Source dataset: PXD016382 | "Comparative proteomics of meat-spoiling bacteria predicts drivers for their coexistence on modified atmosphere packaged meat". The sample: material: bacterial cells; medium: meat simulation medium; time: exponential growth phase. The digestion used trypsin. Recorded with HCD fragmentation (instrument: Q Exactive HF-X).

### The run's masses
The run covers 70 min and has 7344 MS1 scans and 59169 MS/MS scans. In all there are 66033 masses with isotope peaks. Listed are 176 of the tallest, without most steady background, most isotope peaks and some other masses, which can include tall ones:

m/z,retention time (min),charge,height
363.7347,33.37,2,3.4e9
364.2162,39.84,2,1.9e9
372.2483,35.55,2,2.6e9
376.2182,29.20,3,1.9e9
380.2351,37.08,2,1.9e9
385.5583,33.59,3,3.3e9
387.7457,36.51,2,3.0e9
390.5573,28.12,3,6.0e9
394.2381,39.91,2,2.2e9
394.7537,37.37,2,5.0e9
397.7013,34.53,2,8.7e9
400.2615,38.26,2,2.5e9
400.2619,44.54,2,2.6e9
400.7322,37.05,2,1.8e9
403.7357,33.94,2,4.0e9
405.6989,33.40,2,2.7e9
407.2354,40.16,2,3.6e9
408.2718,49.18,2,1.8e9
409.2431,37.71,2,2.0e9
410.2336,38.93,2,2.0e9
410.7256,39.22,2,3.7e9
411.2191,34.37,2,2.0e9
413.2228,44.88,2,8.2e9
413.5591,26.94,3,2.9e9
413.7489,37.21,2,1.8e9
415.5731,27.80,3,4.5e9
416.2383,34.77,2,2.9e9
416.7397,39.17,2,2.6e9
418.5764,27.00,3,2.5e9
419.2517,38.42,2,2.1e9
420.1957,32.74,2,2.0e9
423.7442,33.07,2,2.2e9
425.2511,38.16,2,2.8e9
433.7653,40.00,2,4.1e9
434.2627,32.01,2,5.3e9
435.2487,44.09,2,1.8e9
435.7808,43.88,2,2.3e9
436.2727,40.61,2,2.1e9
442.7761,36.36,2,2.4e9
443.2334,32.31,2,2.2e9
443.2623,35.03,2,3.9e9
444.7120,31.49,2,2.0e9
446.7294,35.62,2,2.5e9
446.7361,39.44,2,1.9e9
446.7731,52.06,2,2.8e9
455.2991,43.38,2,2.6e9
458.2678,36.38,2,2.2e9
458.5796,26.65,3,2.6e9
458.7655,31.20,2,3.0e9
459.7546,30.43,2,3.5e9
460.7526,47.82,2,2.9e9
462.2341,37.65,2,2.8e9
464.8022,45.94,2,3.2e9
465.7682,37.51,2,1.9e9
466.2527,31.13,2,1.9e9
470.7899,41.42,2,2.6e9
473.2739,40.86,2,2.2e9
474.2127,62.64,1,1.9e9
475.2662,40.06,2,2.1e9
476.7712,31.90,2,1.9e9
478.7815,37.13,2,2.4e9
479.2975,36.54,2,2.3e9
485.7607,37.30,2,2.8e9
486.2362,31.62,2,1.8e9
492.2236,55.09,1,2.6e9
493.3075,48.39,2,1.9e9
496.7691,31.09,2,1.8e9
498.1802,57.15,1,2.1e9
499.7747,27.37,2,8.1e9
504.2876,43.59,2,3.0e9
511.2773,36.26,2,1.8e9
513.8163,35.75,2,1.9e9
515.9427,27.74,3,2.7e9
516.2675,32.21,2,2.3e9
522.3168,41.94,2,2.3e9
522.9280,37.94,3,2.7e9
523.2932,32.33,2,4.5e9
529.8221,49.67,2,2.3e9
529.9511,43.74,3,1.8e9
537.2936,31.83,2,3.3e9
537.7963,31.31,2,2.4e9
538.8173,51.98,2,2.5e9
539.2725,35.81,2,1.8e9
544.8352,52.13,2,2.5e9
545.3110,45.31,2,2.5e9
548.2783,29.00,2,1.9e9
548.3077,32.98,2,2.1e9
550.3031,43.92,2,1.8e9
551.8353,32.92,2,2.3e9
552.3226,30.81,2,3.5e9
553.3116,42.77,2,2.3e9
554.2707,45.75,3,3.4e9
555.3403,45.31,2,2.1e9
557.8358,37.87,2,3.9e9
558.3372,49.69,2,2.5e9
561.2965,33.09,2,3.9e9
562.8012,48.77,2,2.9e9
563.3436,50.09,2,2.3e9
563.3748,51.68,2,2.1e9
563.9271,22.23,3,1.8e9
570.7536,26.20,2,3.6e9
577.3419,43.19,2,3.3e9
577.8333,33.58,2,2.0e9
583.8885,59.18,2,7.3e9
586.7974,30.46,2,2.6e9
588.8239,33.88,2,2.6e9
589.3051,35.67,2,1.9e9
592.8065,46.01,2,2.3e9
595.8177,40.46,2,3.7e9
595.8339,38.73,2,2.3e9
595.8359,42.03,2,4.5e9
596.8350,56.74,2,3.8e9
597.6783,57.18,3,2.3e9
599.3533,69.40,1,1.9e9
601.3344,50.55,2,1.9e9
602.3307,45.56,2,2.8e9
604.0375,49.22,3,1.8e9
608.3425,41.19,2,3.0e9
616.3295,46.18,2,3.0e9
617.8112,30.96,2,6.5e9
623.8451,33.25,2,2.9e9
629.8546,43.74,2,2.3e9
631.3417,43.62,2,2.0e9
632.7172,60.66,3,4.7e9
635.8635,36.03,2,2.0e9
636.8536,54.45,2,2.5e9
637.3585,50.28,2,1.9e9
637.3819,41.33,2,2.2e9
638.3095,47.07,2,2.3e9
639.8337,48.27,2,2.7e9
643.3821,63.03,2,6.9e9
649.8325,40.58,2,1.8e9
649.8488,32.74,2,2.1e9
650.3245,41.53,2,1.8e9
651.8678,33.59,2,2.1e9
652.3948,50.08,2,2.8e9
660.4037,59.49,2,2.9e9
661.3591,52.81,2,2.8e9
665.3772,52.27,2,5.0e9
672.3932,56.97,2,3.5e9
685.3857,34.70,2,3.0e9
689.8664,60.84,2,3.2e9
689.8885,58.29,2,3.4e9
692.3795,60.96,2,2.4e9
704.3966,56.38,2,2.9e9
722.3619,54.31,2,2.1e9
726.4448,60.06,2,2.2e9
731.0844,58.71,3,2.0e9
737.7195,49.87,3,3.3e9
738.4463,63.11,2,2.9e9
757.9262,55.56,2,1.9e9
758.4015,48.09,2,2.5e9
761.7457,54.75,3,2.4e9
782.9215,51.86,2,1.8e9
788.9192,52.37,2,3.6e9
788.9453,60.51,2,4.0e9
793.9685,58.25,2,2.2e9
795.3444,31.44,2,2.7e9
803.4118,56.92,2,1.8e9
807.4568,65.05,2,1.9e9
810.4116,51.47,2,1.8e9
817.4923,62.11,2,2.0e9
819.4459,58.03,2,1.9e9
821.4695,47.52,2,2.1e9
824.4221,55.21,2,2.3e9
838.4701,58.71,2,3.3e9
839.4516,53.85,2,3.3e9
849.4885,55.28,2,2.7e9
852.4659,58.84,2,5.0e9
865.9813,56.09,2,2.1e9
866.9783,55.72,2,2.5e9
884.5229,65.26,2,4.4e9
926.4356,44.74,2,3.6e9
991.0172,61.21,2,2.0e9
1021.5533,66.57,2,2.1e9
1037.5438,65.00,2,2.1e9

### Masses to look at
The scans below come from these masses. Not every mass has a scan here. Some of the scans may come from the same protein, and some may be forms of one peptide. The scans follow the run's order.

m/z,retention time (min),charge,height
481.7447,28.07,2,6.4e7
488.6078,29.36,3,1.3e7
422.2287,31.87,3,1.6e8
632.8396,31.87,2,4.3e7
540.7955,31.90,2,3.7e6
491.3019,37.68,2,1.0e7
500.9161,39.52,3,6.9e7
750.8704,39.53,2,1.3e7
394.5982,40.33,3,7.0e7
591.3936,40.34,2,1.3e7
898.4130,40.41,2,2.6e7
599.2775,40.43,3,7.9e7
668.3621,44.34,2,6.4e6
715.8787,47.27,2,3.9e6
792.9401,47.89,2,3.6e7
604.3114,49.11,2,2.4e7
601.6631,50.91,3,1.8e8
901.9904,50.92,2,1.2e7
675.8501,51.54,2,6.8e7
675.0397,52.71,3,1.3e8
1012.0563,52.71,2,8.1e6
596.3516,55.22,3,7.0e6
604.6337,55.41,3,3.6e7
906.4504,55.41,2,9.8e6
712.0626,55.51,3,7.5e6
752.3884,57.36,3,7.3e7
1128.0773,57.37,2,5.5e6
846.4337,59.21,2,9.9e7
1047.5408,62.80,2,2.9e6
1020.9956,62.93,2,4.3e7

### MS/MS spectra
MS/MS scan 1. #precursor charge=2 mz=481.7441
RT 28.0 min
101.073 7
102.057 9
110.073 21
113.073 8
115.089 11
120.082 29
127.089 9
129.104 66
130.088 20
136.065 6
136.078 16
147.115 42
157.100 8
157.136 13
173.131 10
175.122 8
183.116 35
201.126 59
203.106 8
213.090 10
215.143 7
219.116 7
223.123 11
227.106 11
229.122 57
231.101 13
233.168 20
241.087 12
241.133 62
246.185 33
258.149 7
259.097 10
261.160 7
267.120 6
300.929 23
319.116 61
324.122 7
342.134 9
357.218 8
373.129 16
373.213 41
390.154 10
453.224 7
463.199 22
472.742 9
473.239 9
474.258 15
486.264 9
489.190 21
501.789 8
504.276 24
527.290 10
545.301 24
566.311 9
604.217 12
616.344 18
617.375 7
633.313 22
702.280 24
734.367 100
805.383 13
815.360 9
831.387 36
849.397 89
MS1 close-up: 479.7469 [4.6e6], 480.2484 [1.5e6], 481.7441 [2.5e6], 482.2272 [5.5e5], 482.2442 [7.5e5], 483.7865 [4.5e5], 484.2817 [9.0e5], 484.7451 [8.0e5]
Peaks accounted for: {"734.367": "y(6)", "849.397": "y(7)", "129.104": "y(1)-H2O", "201.126": "a(2)", "229.122": "b(2)", "147.115": "y(1)", "831.387": "y(7)-H2O", "246.185": "y(2)", "504.276": "y(4)", "633.313": "y(5)", "489.190": "internal-TEEE", "130.088": "y(1)-NH3", "472.742": "precursor-H2O^2", "102.057": "E immonium", "486.264": "y(4)-H2O", "357.218": "y(3)-H2O"}
Peptide: LDTEEEVK, probability 0.99
From: Methionine--tRNA ligase (metS, A0A1D2KGM5)

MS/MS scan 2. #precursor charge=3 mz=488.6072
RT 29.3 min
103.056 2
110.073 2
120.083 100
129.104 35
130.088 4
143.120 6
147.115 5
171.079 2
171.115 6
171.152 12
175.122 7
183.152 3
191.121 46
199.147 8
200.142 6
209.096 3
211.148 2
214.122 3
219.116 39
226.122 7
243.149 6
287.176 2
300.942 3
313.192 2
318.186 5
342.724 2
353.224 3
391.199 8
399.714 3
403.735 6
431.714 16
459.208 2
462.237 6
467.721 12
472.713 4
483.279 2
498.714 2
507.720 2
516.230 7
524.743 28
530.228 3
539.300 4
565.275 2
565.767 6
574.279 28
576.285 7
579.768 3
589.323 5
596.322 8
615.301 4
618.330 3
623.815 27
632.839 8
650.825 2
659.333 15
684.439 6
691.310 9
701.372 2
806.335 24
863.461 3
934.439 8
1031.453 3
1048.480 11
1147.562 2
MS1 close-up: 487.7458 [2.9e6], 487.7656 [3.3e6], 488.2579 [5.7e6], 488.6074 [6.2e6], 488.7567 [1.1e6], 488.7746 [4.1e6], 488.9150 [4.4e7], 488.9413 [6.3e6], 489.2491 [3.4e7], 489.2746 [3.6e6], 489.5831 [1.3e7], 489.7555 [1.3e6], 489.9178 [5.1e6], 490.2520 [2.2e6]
Peaks accounted for: {"129.104": "y(1)-H2O", "632.839": "y(12)^2", "200.142": "b(2)", "684.439": "y(6)", "147.115": "y(1)", "589.323": "y(11)^2", "130.088": "y(1)-NH3", "110.073": "H immonium", "287.176": "b(3)", "342.724": "y(6)^2", "483.279": "y(9)^2"}
Peptide: AKSPDSGHPVELVK, probability 0.90
From: Methionine--tRNA ligase (metS, A0A1D2KGM5)
Further peaks fit a co-eluting peptide: FAVVNKDDNASER (3+), giving y(1) 175.122, b(2) 219.116, b(3) 318.186, y(3) 391.199, y(4) 462.237, y(5) 576.285, y(6) 691.310, y(7) 806.335, y(8) 934.439, y(9) 1048.480

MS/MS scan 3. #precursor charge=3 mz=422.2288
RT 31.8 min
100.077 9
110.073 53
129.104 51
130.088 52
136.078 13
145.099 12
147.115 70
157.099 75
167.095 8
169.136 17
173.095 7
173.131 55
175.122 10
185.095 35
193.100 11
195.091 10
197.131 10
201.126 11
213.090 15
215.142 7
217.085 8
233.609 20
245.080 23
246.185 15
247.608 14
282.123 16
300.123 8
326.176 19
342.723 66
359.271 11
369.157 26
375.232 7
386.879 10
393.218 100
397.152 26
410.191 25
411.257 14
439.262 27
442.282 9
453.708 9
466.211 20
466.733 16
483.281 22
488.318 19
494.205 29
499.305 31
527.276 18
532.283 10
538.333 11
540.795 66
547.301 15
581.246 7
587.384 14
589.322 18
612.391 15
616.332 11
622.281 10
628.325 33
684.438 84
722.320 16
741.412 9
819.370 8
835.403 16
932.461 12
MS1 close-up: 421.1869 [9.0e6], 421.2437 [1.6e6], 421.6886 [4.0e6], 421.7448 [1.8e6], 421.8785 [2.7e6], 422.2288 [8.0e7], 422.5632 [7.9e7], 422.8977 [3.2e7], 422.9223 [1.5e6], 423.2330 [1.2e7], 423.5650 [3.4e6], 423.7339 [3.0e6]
Relative to scan 2, the neutral mass is about 199.14 Da lighter. The peaks in common include scan 2's y(1), y(6), y(6)^2, y(9)^2 and y(11)^2.
Peaks accounted for: {"393.218": "y(11)^3", "684.438": "y(6)", "157.099": "a(2)", "147.115": "y(1)", "342.723": "y(6)^2", "540.795": "y(10)^2", "110.073": "H immonium", "130.088": "y(1)-NH3", "129.104": "y(1)-H2O", "185.095": "b(2)", "494.205": "internal-PDSGH", "439.262": "internal-PVEL", "397.152": "internal-DSGH", "483.281": "y(9)^2", "488.318": "y(4)", "326.176": "internal-PVE", "589.322": "y(11)^2", "169.136": "internal-PV-CO", "282.123": "internal-SGH", "213.090": "internal-PD", "246.185": "y(2)", "587.384": "y(5)", "411.257": "y(7)^2", "359.271": "y(3)", "538.333": "internal-PVELV", "197.131": "internal-PV", "195.091": "internal-GH", "532.283": "y(10)-NH3^2", "453.708": "b(9)^2", "300.123": "b(3)", "167.095": "internal-GH-CO"}
Peptide: SPDSGHPVELVK, probability 0.99
From: Methionine--tRNA ligase (metS, A0A1D2KGM5)

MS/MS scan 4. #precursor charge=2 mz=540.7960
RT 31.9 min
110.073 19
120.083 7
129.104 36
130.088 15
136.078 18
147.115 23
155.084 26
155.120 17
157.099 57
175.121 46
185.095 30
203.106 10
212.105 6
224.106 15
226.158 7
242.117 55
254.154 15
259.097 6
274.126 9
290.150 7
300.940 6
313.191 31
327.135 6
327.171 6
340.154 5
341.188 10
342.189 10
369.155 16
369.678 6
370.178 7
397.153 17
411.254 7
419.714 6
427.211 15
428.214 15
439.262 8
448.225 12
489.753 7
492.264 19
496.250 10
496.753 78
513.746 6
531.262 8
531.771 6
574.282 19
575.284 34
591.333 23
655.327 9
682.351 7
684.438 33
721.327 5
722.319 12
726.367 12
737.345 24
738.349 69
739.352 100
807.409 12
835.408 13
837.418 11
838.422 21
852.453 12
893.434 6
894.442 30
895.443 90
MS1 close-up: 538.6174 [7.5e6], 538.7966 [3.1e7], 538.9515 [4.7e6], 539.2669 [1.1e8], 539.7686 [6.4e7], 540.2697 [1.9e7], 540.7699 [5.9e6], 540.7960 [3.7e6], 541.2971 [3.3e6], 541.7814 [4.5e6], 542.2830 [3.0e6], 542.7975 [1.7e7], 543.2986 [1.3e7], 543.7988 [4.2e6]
Against scan 3, this peptide measures about 184.09 Da lighter. The two peak together, so the shorter may have broken off the longer in the ion source. Shared peaks include scan 3's y(1), y(6) and y(7)^2.
Peaks accounted for: {"129.104": "y(1)-H2O", "684.438": "y(6)", "147.115": "y(1)", "110.073": "H immonium", "397.153": "b(4)", "369.155": "a(4)", "130.088": "y(1)-NH3", "835.408": "b(8)", "807.409": "a(8)", "722.319": "b(7)", "411.254": "y(7)^2"}
Peptide: DSGHPVELVK, probability 0.85
From: Methionine--tRNA ligase (metS, A0A1D2KGM5)

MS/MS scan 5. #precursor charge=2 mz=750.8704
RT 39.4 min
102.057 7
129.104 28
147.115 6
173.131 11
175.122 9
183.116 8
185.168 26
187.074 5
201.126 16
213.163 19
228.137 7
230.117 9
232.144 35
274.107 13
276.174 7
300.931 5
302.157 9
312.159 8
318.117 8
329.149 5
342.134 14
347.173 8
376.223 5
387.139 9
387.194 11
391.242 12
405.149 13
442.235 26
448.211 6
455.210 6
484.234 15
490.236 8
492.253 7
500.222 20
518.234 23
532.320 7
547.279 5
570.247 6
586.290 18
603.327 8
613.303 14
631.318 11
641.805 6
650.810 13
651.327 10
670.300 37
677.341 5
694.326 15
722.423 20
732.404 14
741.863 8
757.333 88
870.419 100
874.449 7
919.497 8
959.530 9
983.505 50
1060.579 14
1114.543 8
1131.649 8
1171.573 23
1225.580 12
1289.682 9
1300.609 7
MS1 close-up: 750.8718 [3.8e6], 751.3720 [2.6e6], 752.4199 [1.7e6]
Peaks accounted for: {"870.419": "y(8)", "757.333": "y(7)", "983.505": "y(9)", "670.300": "y(6)", "232.144": "y(2)", "518.234": "b(5)", "1171.573": "y(11)", "500.222": "b(5)-H2O", "586.290": "y(11)^2", "201.126": "b(2)", "694.326": "y(13)^2", "484.234": "y(4)", "405.149": "internal-SEGM", "650.810": "y(12)^2", "274.107": "internal-SEG", "631.318": "b(6)", "387.194": "b(4)", "173.131": "a(2)", "175.122": "y(1)", "302.157": "internal-GMI", "183.116": "b(2)-H2O", "312.159": "b(3)-H2O", "318.117": "internal-EGM", "1114.543": "y(10)", "603.327": "a(6)", "347.173": "y(3)", "490.236": "a(5)", "741.863": "precursor-H2O^2", "492.253": "y(9)^2", "1300.609": "y(12)", "102.057": "E immonium", "641.805": "y(12)-H2O^2", "187.074": "internal-EG"}
Peptide: LSEGMILSGEHDGR, probability 0.99
From: Methionine--tRNA ligase (metS, A0A1D2KGM5)

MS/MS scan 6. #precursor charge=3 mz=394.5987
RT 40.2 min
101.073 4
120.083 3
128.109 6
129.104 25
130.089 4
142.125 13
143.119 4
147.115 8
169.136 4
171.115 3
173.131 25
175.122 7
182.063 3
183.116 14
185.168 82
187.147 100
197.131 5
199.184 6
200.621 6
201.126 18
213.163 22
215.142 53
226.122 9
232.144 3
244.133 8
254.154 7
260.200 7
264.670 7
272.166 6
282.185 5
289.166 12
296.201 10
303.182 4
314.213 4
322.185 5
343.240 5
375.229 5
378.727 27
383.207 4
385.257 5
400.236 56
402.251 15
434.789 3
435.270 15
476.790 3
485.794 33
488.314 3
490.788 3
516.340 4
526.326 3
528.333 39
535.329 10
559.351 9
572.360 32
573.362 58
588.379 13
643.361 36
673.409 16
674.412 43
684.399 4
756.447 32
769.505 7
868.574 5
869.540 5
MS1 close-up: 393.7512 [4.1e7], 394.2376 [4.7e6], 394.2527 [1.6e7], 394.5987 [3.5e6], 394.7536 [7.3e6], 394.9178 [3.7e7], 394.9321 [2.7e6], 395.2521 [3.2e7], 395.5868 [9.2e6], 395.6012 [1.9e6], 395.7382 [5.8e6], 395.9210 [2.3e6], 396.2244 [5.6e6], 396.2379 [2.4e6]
Peaks accounted for: {"129.104": "y(1)-H2O", "173.131": "a(2)", "201.126": "b(2)", "183.116": "b(2)-H2O", "296.201": "b(3)-H2O", "147.115": "y(1)", "769.505": "y(7)", "385.257": "y(7)^2", "343.240": "y(3)", "868.574": "y(8)", "314.213": "b(3)", "130.089": "y(1)-NH3", "434.789": "y(8)^2"}
Peptide: VTIVANLKPVK, probability 0.90
From: Methionine--tRNA ligase (metS, A0A1D2KGM5)
Further peaks fit a co-eluting peptide: LVTLLDKPAGR (3+), giving y(1) 175.122, b(2) 213.163, y(2) 232.144, y(3) 303.182, y(4) 400.236, y(5) 528.333, y(6) 643.361, y(7) 756.447

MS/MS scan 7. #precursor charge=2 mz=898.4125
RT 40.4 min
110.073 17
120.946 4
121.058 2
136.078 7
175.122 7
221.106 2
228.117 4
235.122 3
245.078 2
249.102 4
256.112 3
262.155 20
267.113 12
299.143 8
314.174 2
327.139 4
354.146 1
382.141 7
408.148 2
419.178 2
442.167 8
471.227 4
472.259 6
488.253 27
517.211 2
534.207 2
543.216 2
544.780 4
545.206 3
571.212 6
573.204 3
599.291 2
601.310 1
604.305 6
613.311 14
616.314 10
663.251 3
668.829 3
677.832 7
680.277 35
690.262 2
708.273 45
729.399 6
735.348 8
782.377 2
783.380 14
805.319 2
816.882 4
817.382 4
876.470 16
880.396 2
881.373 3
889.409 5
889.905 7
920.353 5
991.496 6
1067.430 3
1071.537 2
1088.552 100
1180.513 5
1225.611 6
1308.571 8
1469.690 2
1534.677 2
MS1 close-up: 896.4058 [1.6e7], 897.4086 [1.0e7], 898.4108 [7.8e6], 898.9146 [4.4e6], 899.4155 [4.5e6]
Peaks accounted for: {"1088.552": "y(9)", "708.273": "b(5)", "680.277": "a(5)", "488.253": "y(4)", "262.155": "y(2)", "110.073": "H immonium", "876.470": "y(7)", "613.311": "y(10)^2", "267.113": "internal-EH", "616.314": "y(5)", "735.348": "y(12)^2", "299.143": "a(2)", "1308.571": "b(10)", "442.167": "b(3)", "136.078": "Y immonium", "677.832": "y(11)^2", "175.122": "y(1)", "889.905": "precursor-NH3^2", "382.141": "internal-DEH", "1225.611": "y(10)", "991.496": "y(8)", "604.305": "y(10)-H2O^2", "729.399": "y(6)", "571.212": "b(4)", "920.353": "b(7)", "1180.513": "b(9)", "889.409": "precursor-H2O^2", "249.102": "internal-EH-H2O", "817.382": "y(13)^2 isotope", "327.139": "b(2)", "471.227": "y(4)-NH3", "544.780": "y(9)^2", "816.882": "y(13)^2", "545.206": "internal-YDEH", "235.122": "internal-HP", "1067.430": "b(8)", "668.829": "y(11)-H2O^2", "543.216": "a(4)", "1534.677": "b(12)", "408.148": "internal-YDE", "1469.690": "y(12)", "245.078": "internal-DE", "599.291": "y(5)-NH3", "690.262": "b(5)-H2O", "805.319": "b(6)", "601.310": "internal-PDFIQ"}
Peptide: YYDEHPDFIQPESR, probability 0.99
From: Methionine--tRNA ligase (metS, A0A1D2KGM5)

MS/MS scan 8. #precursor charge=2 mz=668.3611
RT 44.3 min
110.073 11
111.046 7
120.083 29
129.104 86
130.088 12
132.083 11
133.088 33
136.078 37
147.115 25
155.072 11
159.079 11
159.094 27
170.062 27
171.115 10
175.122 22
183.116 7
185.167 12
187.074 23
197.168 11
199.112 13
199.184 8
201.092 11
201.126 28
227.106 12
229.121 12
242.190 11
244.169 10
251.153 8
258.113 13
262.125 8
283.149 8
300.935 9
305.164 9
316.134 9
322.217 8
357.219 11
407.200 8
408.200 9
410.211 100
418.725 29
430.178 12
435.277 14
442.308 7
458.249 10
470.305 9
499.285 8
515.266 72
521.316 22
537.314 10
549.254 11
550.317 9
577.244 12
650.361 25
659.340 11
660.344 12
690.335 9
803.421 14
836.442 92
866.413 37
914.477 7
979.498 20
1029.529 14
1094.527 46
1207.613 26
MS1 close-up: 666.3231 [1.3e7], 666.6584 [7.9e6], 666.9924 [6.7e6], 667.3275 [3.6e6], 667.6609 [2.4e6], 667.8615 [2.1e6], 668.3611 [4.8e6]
Peaks accounted for: {"1094.527": "y(9)", "866.413": "y(7)", "120.083": "F immonium", "1207.613": "y(10)", "175.122": "y(1)", "979.498": "y(8)", "435.277": "y(3)", "357.219": "b(3)", "242.190": "b(2)", "470.305": "b(4)", "442.308": "a(4)"}
Peptide: KLDISNDDFIR, probability 0.99
From: Methionine--tRNA ligase (metS, A0A1D2KGM5)

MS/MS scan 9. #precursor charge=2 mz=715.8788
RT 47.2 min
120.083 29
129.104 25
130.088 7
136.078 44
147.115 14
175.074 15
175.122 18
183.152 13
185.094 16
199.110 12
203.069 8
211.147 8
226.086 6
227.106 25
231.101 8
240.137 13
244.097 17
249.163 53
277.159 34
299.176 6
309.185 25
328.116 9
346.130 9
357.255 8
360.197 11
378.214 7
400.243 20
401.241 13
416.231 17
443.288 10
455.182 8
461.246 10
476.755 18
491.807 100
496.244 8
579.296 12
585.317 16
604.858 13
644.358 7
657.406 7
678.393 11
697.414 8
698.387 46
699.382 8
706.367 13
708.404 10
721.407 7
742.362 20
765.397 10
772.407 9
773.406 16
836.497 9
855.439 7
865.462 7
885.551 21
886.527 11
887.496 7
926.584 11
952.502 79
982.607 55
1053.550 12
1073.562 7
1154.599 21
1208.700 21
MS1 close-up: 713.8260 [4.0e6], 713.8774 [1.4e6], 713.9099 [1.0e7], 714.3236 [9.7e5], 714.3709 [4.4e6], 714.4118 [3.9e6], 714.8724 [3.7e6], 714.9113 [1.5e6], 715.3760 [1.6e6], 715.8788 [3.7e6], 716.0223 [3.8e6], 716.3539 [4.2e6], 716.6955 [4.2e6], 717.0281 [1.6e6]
Peaks accounted for: {"952.502": "y(8)", "249.163": "a(2)", "136.078": "Y immonium", "277.159": "b(2)", "1154.599": "y(10)", "742.362": "y(6)", "476.755": "y(8)^2", "175.122": "y(1)", "416.231": "y(4)", "579.296": "y(5)", "1053.550": "y(9)", "360.197": "b(3)-H2O", "461.246": "b(4)-H2O"}
Peptide: YLTTPIYYPSGR, probability 0.99
From: Methionine--tRNA ligase (metS, A0A1D2KGM5)

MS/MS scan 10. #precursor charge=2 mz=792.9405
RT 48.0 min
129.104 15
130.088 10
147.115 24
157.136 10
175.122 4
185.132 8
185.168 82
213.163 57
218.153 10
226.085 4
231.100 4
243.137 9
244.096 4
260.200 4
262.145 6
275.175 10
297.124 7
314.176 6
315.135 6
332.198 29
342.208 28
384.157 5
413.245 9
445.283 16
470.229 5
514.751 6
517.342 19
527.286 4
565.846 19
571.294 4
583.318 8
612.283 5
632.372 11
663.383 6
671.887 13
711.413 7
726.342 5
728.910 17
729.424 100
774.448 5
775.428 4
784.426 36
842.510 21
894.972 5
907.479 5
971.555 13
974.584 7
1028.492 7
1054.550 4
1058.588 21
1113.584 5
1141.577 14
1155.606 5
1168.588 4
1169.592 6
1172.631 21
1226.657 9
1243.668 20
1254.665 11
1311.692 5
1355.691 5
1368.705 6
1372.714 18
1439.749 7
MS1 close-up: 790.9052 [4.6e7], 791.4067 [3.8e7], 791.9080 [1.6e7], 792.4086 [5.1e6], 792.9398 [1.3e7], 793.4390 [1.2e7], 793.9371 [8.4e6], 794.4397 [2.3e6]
Peaks accounted for: {"729.424": "y(7)", "185.168": "a(2)", "213.163": "b(2)", "784.426": "precursor-NH3^2", "342.208": "b(3)", "147.115": "y(1)", "842.510": "y(8)", "1172.631": "y(11)", "1058.588": "y(10)", "1243.668": "y(12)", "517.342": "y(5)", "1372.714": "y(13)", "129.104": "y(1)-H2O", "971.555": "y(9)", "632.372": "y(6)", "130.088": "y(1)-NH3", "243.137": "internal-IE", "413.245": "b(4)", "583.318": "internal-PN[+0.9840]GSLI", "711.413": "y(7)-H2O", "297.124": "internal-EAN-H2O", "315.135": "internal-EAN", "314.176": "internal-IEA", "1355.691": "y(13)-NH3", "470.229": "internal-PN[+0.9840]GSL", "1155.606": "y(11)-NH3", "726.342": "b(7)-NH3", "260.200": "y(2)", "527.286": "b(5)"}
Peptide: VIEANSELPN[+0.9840]GSLIK, probability 0.99
From: Methionine--tRNA ligase (metS, A0A1D2KGM5)

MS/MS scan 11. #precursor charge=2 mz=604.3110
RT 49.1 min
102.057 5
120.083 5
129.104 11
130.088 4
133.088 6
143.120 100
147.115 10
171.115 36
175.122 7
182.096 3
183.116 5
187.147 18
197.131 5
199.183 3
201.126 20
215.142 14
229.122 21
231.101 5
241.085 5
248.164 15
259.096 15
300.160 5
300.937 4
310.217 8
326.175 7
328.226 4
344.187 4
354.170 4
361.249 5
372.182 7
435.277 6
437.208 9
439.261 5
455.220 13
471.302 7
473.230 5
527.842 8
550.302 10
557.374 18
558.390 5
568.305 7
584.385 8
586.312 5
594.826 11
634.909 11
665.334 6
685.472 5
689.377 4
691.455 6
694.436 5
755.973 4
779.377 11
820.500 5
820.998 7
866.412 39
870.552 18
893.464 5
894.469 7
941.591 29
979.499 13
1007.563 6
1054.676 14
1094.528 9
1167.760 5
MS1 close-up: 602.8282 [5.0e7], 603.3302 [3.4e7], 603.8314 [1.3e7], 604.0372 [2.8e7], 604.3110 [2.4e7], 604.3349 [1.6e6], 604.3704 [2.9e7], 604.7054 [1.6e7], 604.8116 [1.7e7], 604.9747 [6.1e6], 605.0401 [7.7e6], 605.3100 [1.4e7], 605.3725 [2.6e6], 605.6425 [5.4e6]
Compared with scan 8, the neutral mass is about 128.10 Da lighter. Shared peaks include scan 8's y(1), y(3), y(7), y(8) and y(9). Moved by the same mass: scan 8's b(3) to 229.122 (b(2) here).
Peaks accounted for: {"866.412": "y(7)", "229.122": "b(2)", "201.126": "a(2)", "979.499": "y(8)", "779.377": "y(6)", "550.302": "y(4)", "1094.528": "y(9)", "175.122": "y(1)", "435.277": "y(3)", "665.334": "y(5)", "120.083": "F immonium"}
Peptide: LDISNDDFIR, probability 0.99
From: Methionine--tRNA ligase (metS, A0A1D2KGM5)
Further peaks fit a co-eluting peptide: AVEELTLIAGQKPVITK (3+), giving y(1) 147.115, b(2) 171.115, y(2) 248.164, b(3) 300.160, y(3) 361.249, y(5) 557.374, y(6) 685.472, y(8) 870.552, y(9) 941.591, y(10) 1054.676, y(11) 1167.760

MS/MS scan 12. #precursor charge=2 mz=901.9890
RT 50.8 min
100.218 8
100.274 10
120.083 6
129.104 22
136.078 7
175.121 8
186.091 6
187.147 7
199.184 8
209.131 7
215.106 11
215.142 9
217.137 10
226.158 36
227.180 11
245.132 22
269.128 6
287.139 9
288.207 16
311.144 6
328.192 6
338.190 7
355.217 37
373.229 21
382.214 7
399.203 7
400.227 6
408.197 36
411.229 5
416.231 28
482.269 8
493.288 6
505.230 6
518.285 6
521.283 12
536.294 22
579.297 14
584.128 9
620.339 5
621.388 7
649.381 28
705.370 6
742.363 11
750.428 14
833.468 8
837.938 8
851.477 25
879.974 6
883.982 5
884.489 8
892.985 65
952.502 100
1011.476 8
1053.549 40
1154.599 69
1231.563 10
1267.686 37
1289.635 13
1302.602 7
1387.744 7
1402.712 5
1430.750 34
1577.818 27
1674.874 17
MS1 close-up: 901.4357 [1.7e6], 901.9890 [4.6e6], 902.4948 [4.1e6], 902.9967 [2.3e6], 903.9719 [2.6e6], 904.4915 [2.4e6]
Compared with scan 9, this peptide measures about 372.22 Da heavier. Recurring here: scan 9's y(1), y(4), y(5), y(6), y(8), y(9) and y(10). Shifted by that mass: that scan's b(2) to 649.381 (b(5) here).
Peaks accounted for: {"952.502": "y(8)", "1154.599": "y(10)", "892.985": "precursor-H2O^2", "1053.549": "y(9)", "1267.686": "y(11)", "355.217": "b(3)-H2O", "408.197": "internal-PFY", "226.158": "b(2)", "1430.750": "y(12)", "649.381": "b(5)", "416.231": "y(4)", "1577.818": "y(13)", "851.477": "b(7)", "536.294": "b(4)", "245.132": "internal-PF", "373.229": "b(3)", "1674.874": "y(14)", "579.297": "y(5)", "750.428": "b(6)", "521.283": "internal-PFYL", "742.363": "y(6)", "217.137": "internal-PF-CO", "215.142": "internal-LT", "175.121": "y(1)", "833.468": "b(7)-H2O", "837.938": "y(14)^2", "399.203": "y(4)-NH3", "1387.744": "b(11)", "136.078": "Y immonium", "187.147": "internal-LT-CO", "209.131": "b(2)-NH3", "621.388": "a(5)", "311.144": "internal-FY", "518.285": "b(4)-H2O", "120.083": "F immonium"}
Peptide: KPFYLTTPIYYPSGR, probability 0.99
From: Methionine--tRNA ligase (metS, A0A1D2KGM5)

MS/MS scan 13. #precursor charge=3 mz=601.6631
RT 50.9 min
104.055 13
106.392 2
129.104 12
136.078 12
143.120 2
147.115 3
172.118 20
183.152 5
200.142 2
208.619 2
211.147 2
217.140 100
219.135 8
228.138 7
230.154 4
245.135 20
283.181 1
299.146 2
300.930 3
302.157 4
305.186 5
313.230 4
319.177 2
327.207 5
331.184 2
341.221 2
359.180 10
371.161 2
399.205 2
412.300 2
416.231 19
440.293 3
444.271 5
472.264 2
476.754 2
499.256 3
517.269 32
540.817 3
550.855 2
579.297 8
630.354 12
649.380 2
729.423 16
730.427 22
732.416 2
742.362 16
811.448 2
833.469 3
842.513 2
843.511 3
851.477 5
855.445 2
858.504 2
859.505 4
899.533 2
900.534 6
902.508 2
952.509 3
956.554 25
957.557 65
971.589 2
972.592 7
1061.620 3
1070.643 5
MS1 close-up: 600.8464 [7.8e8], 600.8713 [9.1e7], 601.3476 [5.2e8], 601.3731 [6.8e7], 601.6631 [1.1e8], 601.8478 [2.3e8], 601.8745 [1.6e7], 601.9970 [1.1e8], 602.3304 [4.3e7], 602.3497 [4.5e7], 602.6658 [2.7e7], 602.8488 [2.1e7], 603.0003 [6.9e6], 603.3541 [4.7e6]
Same neutral mass as scan 12, at another charge and at about the same time. Recurring here: scan 12's b(5), b(7), y(4), y(5), y(6) and y(8).
Peaks accounted for: {"416.231": "y(4)", "742.362": "y(6)", "136.078": "Y immonium", "579.297": "y(5)", "851.477": "b(7)", "952.509": "y(8)", "833.469": "b(7)-H2O", "1061.620": "b(9)", "208.619": "y(4)^2", "855.445": "y(7)", "732.416": "b(6)-H2O", "319.177": "y(3)", "476.754": "y(8)^2", "649.380": "b(5)", "399.205": "y(4)-NH3"}
Peptide: KPFYLTTPIYYPSGR, probability 0.90
From: Methionine--tRNA ligase (metS, A0A1D2KGM5)

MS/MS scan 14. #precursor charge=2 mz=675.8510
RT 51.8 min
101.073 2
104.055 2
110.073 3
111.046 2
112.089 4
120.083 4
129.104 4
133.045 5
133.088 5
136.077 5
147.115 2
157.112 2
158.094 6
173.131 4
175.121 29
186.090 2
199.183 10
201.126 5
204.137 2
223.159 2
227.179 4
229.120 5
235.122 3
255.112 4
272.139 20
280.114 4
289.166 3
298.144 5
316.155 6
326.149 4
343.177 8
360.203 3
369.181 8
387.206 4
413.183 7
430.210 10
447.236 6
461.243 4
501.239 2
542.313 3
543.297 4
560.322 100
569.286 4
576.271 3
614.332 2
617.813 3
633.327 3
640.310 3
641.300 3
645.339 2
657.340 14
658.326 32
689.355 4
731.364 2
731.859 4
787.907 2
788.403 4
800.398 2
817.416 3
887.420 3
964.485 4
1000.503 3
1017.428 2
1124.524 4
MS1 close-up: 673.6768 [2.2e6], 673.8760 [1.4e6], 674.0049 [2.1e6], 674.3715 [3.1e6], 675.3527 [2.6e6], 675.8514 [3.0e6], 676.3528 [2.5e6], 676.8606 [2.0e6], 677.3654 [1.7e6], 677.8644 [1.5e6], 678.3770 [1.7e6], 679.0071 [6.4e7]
Peaks accounted for: {"199.183": "a(2)", "316.155": "y(3)-NH3", "133.045": "C(cam) immonium", "689.355": "y(7)", "964.485": "y(9)", "120.083": "F immonium", "1124.524": "y(10)", "461.243": "y(5)", "129.104": "y(1)-H2O", "227.179": "b(2)", "817.416": "y(8)", "576.271": "y(6)", "1000.503": "b(9)-H2O", "204.137": "y(2)", "147.115": "y(1)", "101.073": "Q immonium"}
Peptide: LLC[+57.0215]FQLDAGEGK, probability 0.90
From: Methionine--tRNA ligase (metS, A0A1D2KGM5)

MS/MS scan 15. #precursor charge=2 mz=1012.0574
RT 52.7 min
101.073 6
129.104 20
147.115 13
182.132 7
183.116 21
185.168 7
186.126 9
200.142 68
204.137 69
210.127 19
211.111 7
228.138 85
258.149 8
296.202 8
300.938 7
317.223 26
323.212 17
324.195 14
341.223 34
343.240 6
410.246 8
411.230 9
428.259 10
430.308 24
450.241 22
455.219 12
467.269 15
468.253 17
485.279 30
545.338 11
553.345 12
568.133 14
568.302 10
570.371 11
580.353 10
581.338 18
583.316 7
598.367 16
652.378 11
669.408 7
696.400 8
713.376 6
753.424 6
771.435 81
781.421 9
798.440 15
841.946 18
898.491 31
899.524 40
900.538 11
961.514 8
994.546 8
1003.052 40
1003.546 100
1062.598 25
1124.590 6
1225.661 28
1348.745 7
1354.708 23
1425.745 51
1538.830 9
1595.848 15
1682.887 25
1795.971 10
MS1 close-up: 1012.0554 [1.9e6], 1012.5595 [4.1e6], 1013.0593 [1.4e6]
Peaks accounted for: {"1003.546": "precursor-NH3^2", "228.138": "b(2)", "771.435": "y(7)", "204.137": "y(2)", "200.142": "a(2)", "1425.745": "y(12)", "1003.052": "precursor-H2O^2", "341.223": "b(3)", "898.491": "y(16)^2", "485.279": "b(5)", "1225.661": "y(10)", "317.223": "y(3)", "1062.598": "y(9)", "1682.887": "y(15)", "430.308": "y(4)", "1354.708": "y(11)", "129.104": "y(1)-H2O", "210.127": "b(2)-H2O", "581.338": "b(6)-NH3", "841.946": "y(15)^2", "323.212": "b(3)-H2O", "468.253": "b(5)-NH3", "598.367": "b(6)", "467.269": "b(5)-H2O", "798.440": "b(8)", "1595.848": "y(14)", "324.195": "b(3)-NH3", "147.115": "y(1)", "455.219": "internal-PEDL", "652.378": "b(7)-NH3", "545.338": "y(5)", "570.371": "a(6)", "1795.971": "y(16)", "580.353": "b(6)-H2O", "568.302": "internal-PEDLI", "428.259": "b(4)", "1538.830": "y(13)", "781.421": "b(8)-NH3", "411.230": "b(4)-NH3", "186.126": "y(2)-H2O", "961.514": "b(9)", "258.149": "internal-ISG", "410.246": "b(4)-H2O", "669.408": "b(7)", "211.111": "b(2)-NH3", "713.376": "y(12)^2", "753.424": "y(7)-H2O", "101.073": "a(1)"}
Peptide: QVISGIAEYYKPEDLIGK, probability 0.99
From: Methionine--tRNA ligase (metS, A0A1D2KGM5)

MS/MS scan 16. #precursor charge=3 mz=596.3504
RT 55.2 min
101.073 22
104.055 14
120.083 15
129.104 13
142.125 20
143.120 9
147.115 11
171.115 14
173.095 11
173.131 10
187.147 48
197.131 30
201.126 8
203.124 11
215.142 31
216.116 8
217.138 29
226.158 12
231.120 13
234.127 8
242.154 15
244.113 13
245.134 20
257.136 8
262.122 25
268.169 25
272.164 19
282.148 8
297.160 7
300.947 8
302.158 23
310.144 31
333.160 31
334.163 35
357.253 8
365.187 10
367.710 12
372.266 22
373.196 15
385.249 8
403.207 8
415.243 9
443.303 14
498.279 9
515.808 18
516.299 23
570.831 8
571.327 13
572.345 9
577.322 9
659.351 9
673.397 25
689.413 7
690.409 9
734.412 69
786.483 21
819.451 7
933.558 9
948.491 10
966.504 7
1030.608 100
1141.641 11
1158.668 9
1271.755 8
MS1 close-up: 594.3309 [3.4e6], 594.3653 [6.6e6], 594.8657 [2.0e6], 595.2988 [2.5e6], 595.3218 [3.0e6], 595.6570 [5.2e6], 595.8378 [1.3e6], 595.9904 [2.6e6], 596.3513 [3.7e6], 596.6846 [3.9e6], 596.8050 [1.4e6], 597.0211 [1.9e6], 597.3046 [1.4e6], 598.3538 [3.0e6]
Peaks accounted for: {"1030.608": "y(9)", "187.147": "a(2)", "215.142": "b(2)", "197.131": "b(2)-H2O", "217.138": "internal-ML-CO", "673.397": "y(6)", "268.169": "b(3)-H2O", "302.158": "internal-AVM", "372.266": "y(3)", "101.073": "Q immonium", "786.483": "y(7)", "245.134": "internal-ML", "272.164": "internal-TAV", "515.808": "y(9)^2", "242.154": "internal-LQ", "373.196": "internal-MLQ", "120.083": "F immonium", "104.055": "M immonium", "171.115": "internal-AV", "443.303": "y(4)", "571.327": "y(10)-NH3^2", "231.120": "internal-VM", "129.104": "y(1)-H2O", "226.158": "internal-PK", "203.124": "internal-VM-CO", "1141.641": "y(10)-NH3", "147.115": "y(1)", "173.095": "internal-TA", "1158.668": "y(10)", "143.120": "internal-AV-CO", "498.279": "b(5)-H2O", "415.243": "internal-AVML", "659.351": "internal-PFLTEA", "572.345": "y(5)", "933.558": "y(8)", "403.207": "internal-TAVM", "570.831": "y(10)-H2O^2", "385.249": "b(4)", "1271.755": "y(11)", "357.253": "a(4)"}
Peptide: ITAVMLQPFLTEAPKK, probability 0.99
From: Methionine--tRNA ligase (metS, A0A1D2KGM5)

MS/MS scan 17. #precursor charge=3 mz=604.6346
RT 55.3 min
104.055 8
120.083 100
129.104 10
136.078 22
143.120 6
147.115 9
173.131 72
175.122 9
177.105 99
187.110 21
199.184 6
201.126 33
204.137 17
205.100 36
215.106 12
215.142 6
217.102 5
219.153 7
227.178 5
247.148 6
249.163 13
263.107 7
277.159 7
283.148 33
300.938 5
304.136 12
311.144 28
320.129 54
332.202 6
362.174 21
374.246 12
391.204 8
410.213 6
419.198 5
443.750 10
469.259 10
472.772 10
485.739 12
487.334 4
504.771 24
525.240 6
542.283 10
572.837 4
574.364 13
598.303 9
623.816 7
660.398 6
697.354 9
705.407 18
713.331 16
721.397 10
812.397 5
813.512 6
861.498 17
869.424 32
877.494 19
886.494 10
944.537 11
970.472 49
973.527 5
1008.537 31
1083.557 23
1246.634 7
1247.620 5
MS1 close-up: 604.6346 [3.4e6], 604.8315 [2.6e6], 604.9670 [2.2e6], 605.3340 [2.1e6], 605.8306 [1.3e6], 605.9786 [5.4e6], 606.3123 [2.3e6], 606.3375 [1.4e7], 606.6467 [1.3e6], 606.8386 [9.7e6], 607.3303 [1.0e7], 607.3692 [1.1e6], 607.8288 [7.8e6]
Peaks accounted for: {"120.083": "F immonium", "177.105": "a(2)", "320.129": "b(3)", "970.472": "y(9)", "205.100": "b(2)", "283.148": "internal-FY-CO", "869.424": "y(8)", "311.144": "internal-FY", "1083.557": "y(10)", "136.078": "Y immonium", "187.110": "internal-DV-CO", "362.174": "internal-FDV", "713.331": "y(6)", "249.163": "internal-YL-CO", "215.106": "internal-DV", "485.739": "y(9)^2", "129.104": "y(1)-H2O", "542.283": "y(10)^2", "469.259": "y(4)", "598.303": "y(5)", "147.115": "y(1)", "697.354": "y(12)^2", "391.204": "a(4)", "219.153": "internal-VF-CO", "263.107": "internal-FD", "623.816": "y(11)^2", "1246.634": "y(11)", "277.159": "internal-YL", "332.202": "y(3)", "215.142": "internal-LT", "247.148": "internal-VF", "410.213": "internal-VFY", "525.240": "internal-DVFY", "812.397": "y(7)", "419.198": "b(4)"}
Peptide: GFDVFYLTGVDEHGQK, probability 0.98
From: Methionine--tRNA ligase (metS, A0A1D2KGM5)
Further peaks fit a co-eluting peptide: SIM[+15.9949]GVMSLGIGK (2+), giving b(2) 201.126, y(2) 204.137, y(4) 374.246, y(5) 487.334, y(6) 574.364, y(7) 705.407, y(9) 861.498, y(10) 1008.537

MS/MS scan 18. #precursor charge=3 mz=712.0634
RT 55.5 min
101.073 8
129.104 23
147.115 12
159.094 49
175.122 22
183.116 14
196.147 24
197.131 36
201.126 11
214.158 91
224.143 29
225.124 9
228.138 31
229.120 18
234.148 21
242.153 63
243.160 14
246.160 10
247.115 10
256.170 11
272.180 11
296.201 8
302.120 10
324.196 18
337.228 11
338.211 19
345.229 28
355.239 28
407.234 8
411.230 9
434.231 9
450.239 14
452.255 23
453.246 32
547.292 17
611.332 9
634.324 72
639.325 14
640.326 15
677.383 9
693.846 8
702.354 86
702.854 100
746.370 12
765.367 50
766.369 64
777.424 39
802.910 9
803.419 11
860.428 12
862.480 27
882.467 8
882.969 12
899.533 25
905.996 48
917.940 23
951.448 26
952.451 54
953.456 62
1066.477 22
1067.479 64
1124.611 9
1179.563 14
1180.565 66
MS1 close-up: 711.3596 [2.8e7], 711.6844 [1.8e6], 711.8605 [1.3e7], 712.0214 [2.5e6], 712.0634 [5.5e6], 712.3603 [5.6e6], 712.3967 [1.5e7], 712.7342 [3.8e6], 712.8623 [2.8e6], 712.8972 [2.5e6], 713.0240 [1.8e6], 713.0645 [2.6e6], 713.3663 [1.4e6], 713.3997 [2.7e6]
Peaks accounted for: {"905.996": "y(16)^2", "777.424": "y(13)^2", "862.480": "y(15)^2", "899.533": "y(8)", "129.104": "y(1)-H2O", "324.196": "b(3)", "450.239": "b(5)-H2O", "183.116": "a(2)", "147.115": "y(1)", "411.230": "b(4)", "677.383": "y(11)^2", "101.073": "Q immonium", "296.201": "a(3)"}
Peptide: [-17.0265]-QVISGIAEYYKPEDLIGKK, probability 0.90
From: Methionine--tRNA ligase (metS, A0A1D2KGM5)
Further peaks fit a co-eluting peptide: QLLDWMSSDVAR (2+), giving y(1) 175.122, b(2) 242.153, y(2) 246.160, y(3) 345.229, b(3) 355.239, y(5) 547.292, y(6) 634.324, y(7) 765.367, y(8) 951.448, y(9) 1066.477, y(10) 1179.563

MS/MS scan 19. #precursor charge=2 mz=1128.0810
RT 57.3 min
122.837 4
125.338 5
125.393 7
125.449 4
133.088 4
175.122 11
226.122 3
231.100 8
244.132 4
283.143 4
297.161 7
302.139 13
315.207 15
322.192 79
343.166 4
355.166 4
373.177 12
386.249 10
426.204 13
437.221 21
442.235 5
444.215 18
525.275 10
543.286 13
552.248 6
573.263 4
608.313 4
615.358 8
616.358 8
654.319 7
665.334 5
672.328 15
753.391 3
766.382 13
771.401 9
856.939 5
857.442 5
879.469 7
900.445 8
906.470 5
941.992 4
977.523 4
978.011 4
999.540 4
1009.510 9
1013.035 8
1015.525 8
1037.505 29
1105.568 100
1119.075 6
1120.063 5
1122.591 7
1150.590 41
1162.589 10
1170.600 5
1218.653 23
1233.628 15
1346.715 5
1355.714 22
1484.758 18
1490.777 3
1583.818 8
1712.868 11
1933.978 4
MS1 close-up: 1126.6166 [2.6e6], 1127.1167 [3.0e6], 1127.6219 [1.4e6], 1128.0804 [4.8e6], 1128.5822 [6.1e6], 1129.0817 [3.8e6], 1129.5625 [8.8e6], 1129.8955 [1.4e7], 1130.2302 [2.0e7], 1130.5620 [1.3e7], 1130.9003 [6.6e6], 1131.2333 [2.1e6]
Peaks accounted for: {"1105.568": "y(9)", "322.192": "y(2)", "1150.590": "b(11)", "1037.505": "b(10)", "1218.653": "y(10)", "1355.714": "y(11)", "437.221": "y(3)", "444.215": "b(5)", "1484.758": "y(12)", "672.328": "b(7)", "302.139": "b(3)", "543.286": "b(6)", "426.204": "b(5)-H2O", "766.382": "y(6)", "373.177": "b(4)", "1712.868": "y(14)", "175.122": "y(1)", "525.275": "b(6)-H2O", "771.401": "b(8)", "1009.510": "a(10)", "1583.818": "y(13)", "231.100": "b(2)", "900.445": "b(9)", "1013.035": "y(18)^2", "879.469": "y(7)", "654.319": "b(7)-H2O", "1122.591": "a(11)", "1119.075": "precursor-H2O^2", "552.248": "y(4)", "857.442": "y(14)^2 isotope", "906.470": "y(15)^2", "665.334": "y(5)", "856.939": "y(14)^2", "355.166": "b(4)-H2O", "1933.978": "b(18)", "941.992": "y(16)^2", "343.166": "internal-EAAA", "753.391": "b(8)-H2O"}
Peptide: TEAAAVEVEHLPEITIDDFR, probability 0.99
From: Methionine--tRNA ligase (metS, A0A1D2KGM5)

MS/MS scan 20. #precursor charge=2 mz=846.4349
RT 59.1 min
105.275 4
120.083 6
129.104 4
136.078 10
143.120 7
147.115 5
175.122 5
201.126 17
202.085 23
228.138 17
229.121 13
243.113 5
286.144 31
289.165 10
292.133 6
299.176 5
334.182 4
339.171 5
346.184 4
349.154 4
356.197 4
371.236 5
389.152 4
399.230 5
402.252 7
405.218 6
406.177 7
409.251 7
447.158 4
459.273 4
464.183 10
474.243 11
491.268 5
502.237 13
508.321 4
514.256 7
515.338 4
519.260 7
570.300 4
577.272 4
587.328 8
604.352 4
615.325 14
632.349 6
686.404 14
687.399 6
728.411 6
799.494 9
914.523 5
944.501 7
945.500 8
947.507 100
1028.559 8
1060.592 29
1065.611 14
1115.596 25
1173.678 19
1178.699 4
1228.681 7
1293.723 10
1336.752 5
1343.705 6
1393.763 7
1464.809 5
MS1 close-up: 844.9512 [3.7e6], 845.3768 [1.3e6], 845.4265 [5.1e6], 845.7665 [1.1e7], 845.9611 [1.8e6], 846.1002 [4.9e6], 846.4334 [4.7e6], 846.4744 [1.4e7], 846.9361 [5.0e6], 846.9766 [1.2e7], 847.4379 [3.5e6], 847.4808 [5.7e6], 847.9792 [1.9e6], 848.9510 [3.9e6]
Peaks accounted for: {"286.144": "internal-DLG", "1115.596": "y(10)", "202.085": "b(2)", "686.404": "y(6)", "289.165": "y(2)", "464.183": "b(4)", "799.494": "y(7)", "1028.559": "y(9)", "402.252": "y(3)", "1228.681": "y(11)", "1343.705": "y(12)", "120.083": "F immonium", "914.523": "y(8)", "175.122": "y(1)", "515.338": "y(4)", "577.272": "b(5)", "447.158": "b(4)-NH3", "349.154": "b(3)"}
Peptide: SNFDLSNDLGNLLNR, probability 0.99
From: Methionine--tRNA ligase (metS, A0A1D2KGM5)

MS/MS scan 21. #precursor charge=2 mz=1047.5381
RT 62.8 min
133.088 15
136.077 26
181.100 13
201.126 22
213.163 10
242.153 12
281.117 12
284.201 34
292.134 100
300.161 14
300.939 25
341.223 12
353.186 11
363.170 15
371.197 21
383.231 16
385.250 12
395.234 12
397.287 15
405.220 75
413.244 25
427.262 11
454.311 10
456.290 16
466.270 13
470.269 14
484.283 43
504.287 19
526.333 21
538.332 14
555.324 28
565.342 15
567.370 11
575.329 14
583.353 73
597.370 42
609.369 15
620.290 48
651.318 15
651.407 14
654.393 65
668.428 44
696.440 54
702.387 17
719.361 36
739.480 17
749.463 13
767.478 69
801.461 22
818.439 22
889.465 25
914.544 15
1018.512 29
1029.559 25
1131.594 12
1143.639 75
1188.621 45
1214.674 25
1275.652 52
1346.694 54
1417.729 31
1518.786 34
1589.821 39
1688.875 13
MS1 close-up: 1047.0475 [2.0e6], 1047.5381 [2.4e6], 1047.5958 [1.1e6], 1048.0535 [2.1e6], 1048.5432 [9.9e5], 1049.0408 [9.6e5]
Peaks accounted for: none
Peptide: no peptide assigned

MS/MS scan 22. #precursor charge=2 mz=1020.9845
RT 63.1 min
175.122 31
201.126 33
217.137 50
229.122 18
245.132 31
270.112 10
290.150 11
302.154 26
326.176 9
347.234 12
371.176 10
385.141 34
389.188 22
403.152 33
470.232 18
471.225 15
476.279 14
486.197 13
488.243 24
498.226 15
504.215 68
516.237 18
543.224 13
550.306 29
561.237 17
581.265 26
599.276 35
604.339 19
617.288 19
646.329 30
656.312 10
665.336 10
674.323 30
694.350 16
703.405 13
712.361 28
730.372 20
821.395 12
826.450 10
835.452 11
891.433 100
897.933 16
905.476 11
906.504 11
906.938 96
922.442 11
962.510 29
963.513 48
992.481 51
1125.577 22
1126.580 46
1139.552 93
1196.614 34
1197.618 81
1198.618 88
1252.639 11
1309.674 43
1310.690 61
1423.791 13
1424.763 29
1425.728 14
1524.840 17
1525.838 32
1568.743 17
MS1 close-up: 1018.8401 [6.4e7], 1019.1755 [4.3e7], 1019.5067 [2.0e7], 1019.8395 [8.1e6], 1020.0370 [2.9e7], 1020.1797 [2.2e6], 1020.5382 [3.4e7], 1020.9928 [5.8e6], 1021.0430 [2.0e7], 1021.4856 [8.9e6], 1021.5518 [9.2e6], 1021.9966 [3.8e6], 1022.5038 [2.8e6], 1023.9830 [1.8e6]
Peaks accounted for: {"891.433": "y(7)", "906.938": "y(16)^2", "1139.552": "y(9)", "504.215": "internal-PFGSD", "992.481": "y(8)", "201.126": "a(2)", "175.122": "y(1)", "646.329": "y(11)-H2O^2", "550.306": "y(4)", "302.154": "internal-PFG", "389.188": "internal-PFGS", "229.122": "b(2)", "561.237": "internal-PFGSDG", "1568.743": "y(14)", "897.933": "y(16)-H2O^2", "290.150": "y(2)", "1252.639": "y(10)", "665.336": "y(5)", "326.176": "b(3)"}
Peptide: EVPFGSDGIFTPEDFIDR, probability 0.90
From: Methionine--tRNA ligase (metS, A0A1D2KGM5)

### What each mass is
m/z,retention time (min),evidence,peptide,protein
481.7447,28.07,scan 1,LDTEEEVK,metS
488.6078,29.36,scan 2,AKSPDSGHPVELVK,metS
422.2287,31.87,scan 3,SPDSGHPVELVK,metS
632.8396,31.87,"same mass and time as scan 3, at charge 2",SPDSGHPVELVK,metS
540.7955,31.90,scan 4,DSGHPVELVK,metS
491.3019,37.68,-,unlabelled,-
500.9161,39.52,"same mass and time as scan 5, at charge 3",LSEGMILSGEHDGR,metS
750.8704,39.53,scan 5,LSEGMILSGEHDGR,metS
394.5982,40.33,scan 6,VTIVANLKPVK,metS
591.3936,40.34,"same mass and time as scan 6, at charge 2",VTIVANLKPVK,metS
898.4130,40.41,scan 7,YYDEHPDFIQPESR,metS
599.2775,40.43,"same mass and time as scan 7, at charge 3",YYDEHPDFIQPESR,metS
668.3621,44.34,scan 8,KLDISNDDFIR,metS
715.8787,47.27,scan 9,YLTTPIYYPSGR,metS
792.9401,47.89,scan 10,VIEANSELPN[+0.9840]GSLIK,metS
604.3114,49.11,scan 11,LDISNDDFIR,metS
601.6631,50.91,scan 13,KPFYLTTPIYYPSGR,metS
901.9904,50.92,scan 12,KPFYLTTPIYYPSGR,metS
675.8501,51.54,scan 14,LLC[+57.0215]FQLDAGEGK,metS
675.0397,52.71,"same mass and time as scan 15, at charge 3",QVISGIAEYYKPEDLIGK,metS
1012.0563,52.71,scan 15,QVISGIAEYYKPEDLIGK,metS
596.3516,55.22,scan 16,ITAVMLQPFLTEAPKK,metS
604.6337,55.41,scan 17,GFDVFYLTGVDEHGQK,metS
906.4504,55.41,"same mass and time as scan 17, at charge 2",GFDVFYLTGVDEHGQK,metS
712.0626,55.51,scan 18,[-17.0265]-QVISGIAEYYKPEDLIGKK,metS
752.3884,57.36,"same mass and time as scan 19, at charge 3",TEAAAVEVEHLPEITIDDFR,metS
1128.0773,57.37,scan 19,TEAAAVEVEHLPEITIDDFR,metS
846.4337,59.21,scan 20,SNFDLSNDLGNLLNR,metS
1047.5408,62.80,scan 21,unlabelled,-
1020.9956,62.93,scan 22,EVPFGSDGIFTPEDFIDR,metS

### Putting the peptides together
- Scans 1, 2, 3, 4, 5, 6, 7, 8, 9, 10, 11, 12, 13, 14, 15, 16, 17, 18, 19, 20 and 22: 20 peptides of Methionine--tRNA ligase (metS, A0A1D2KGM5). These scans cover residues 6-20, 43-58, 87-97, 156-169, 187-200, 341-373, 469-484, 525-532, 546-565, 586-597, 600-629, 634-647 and 650-664 of its 664 residues.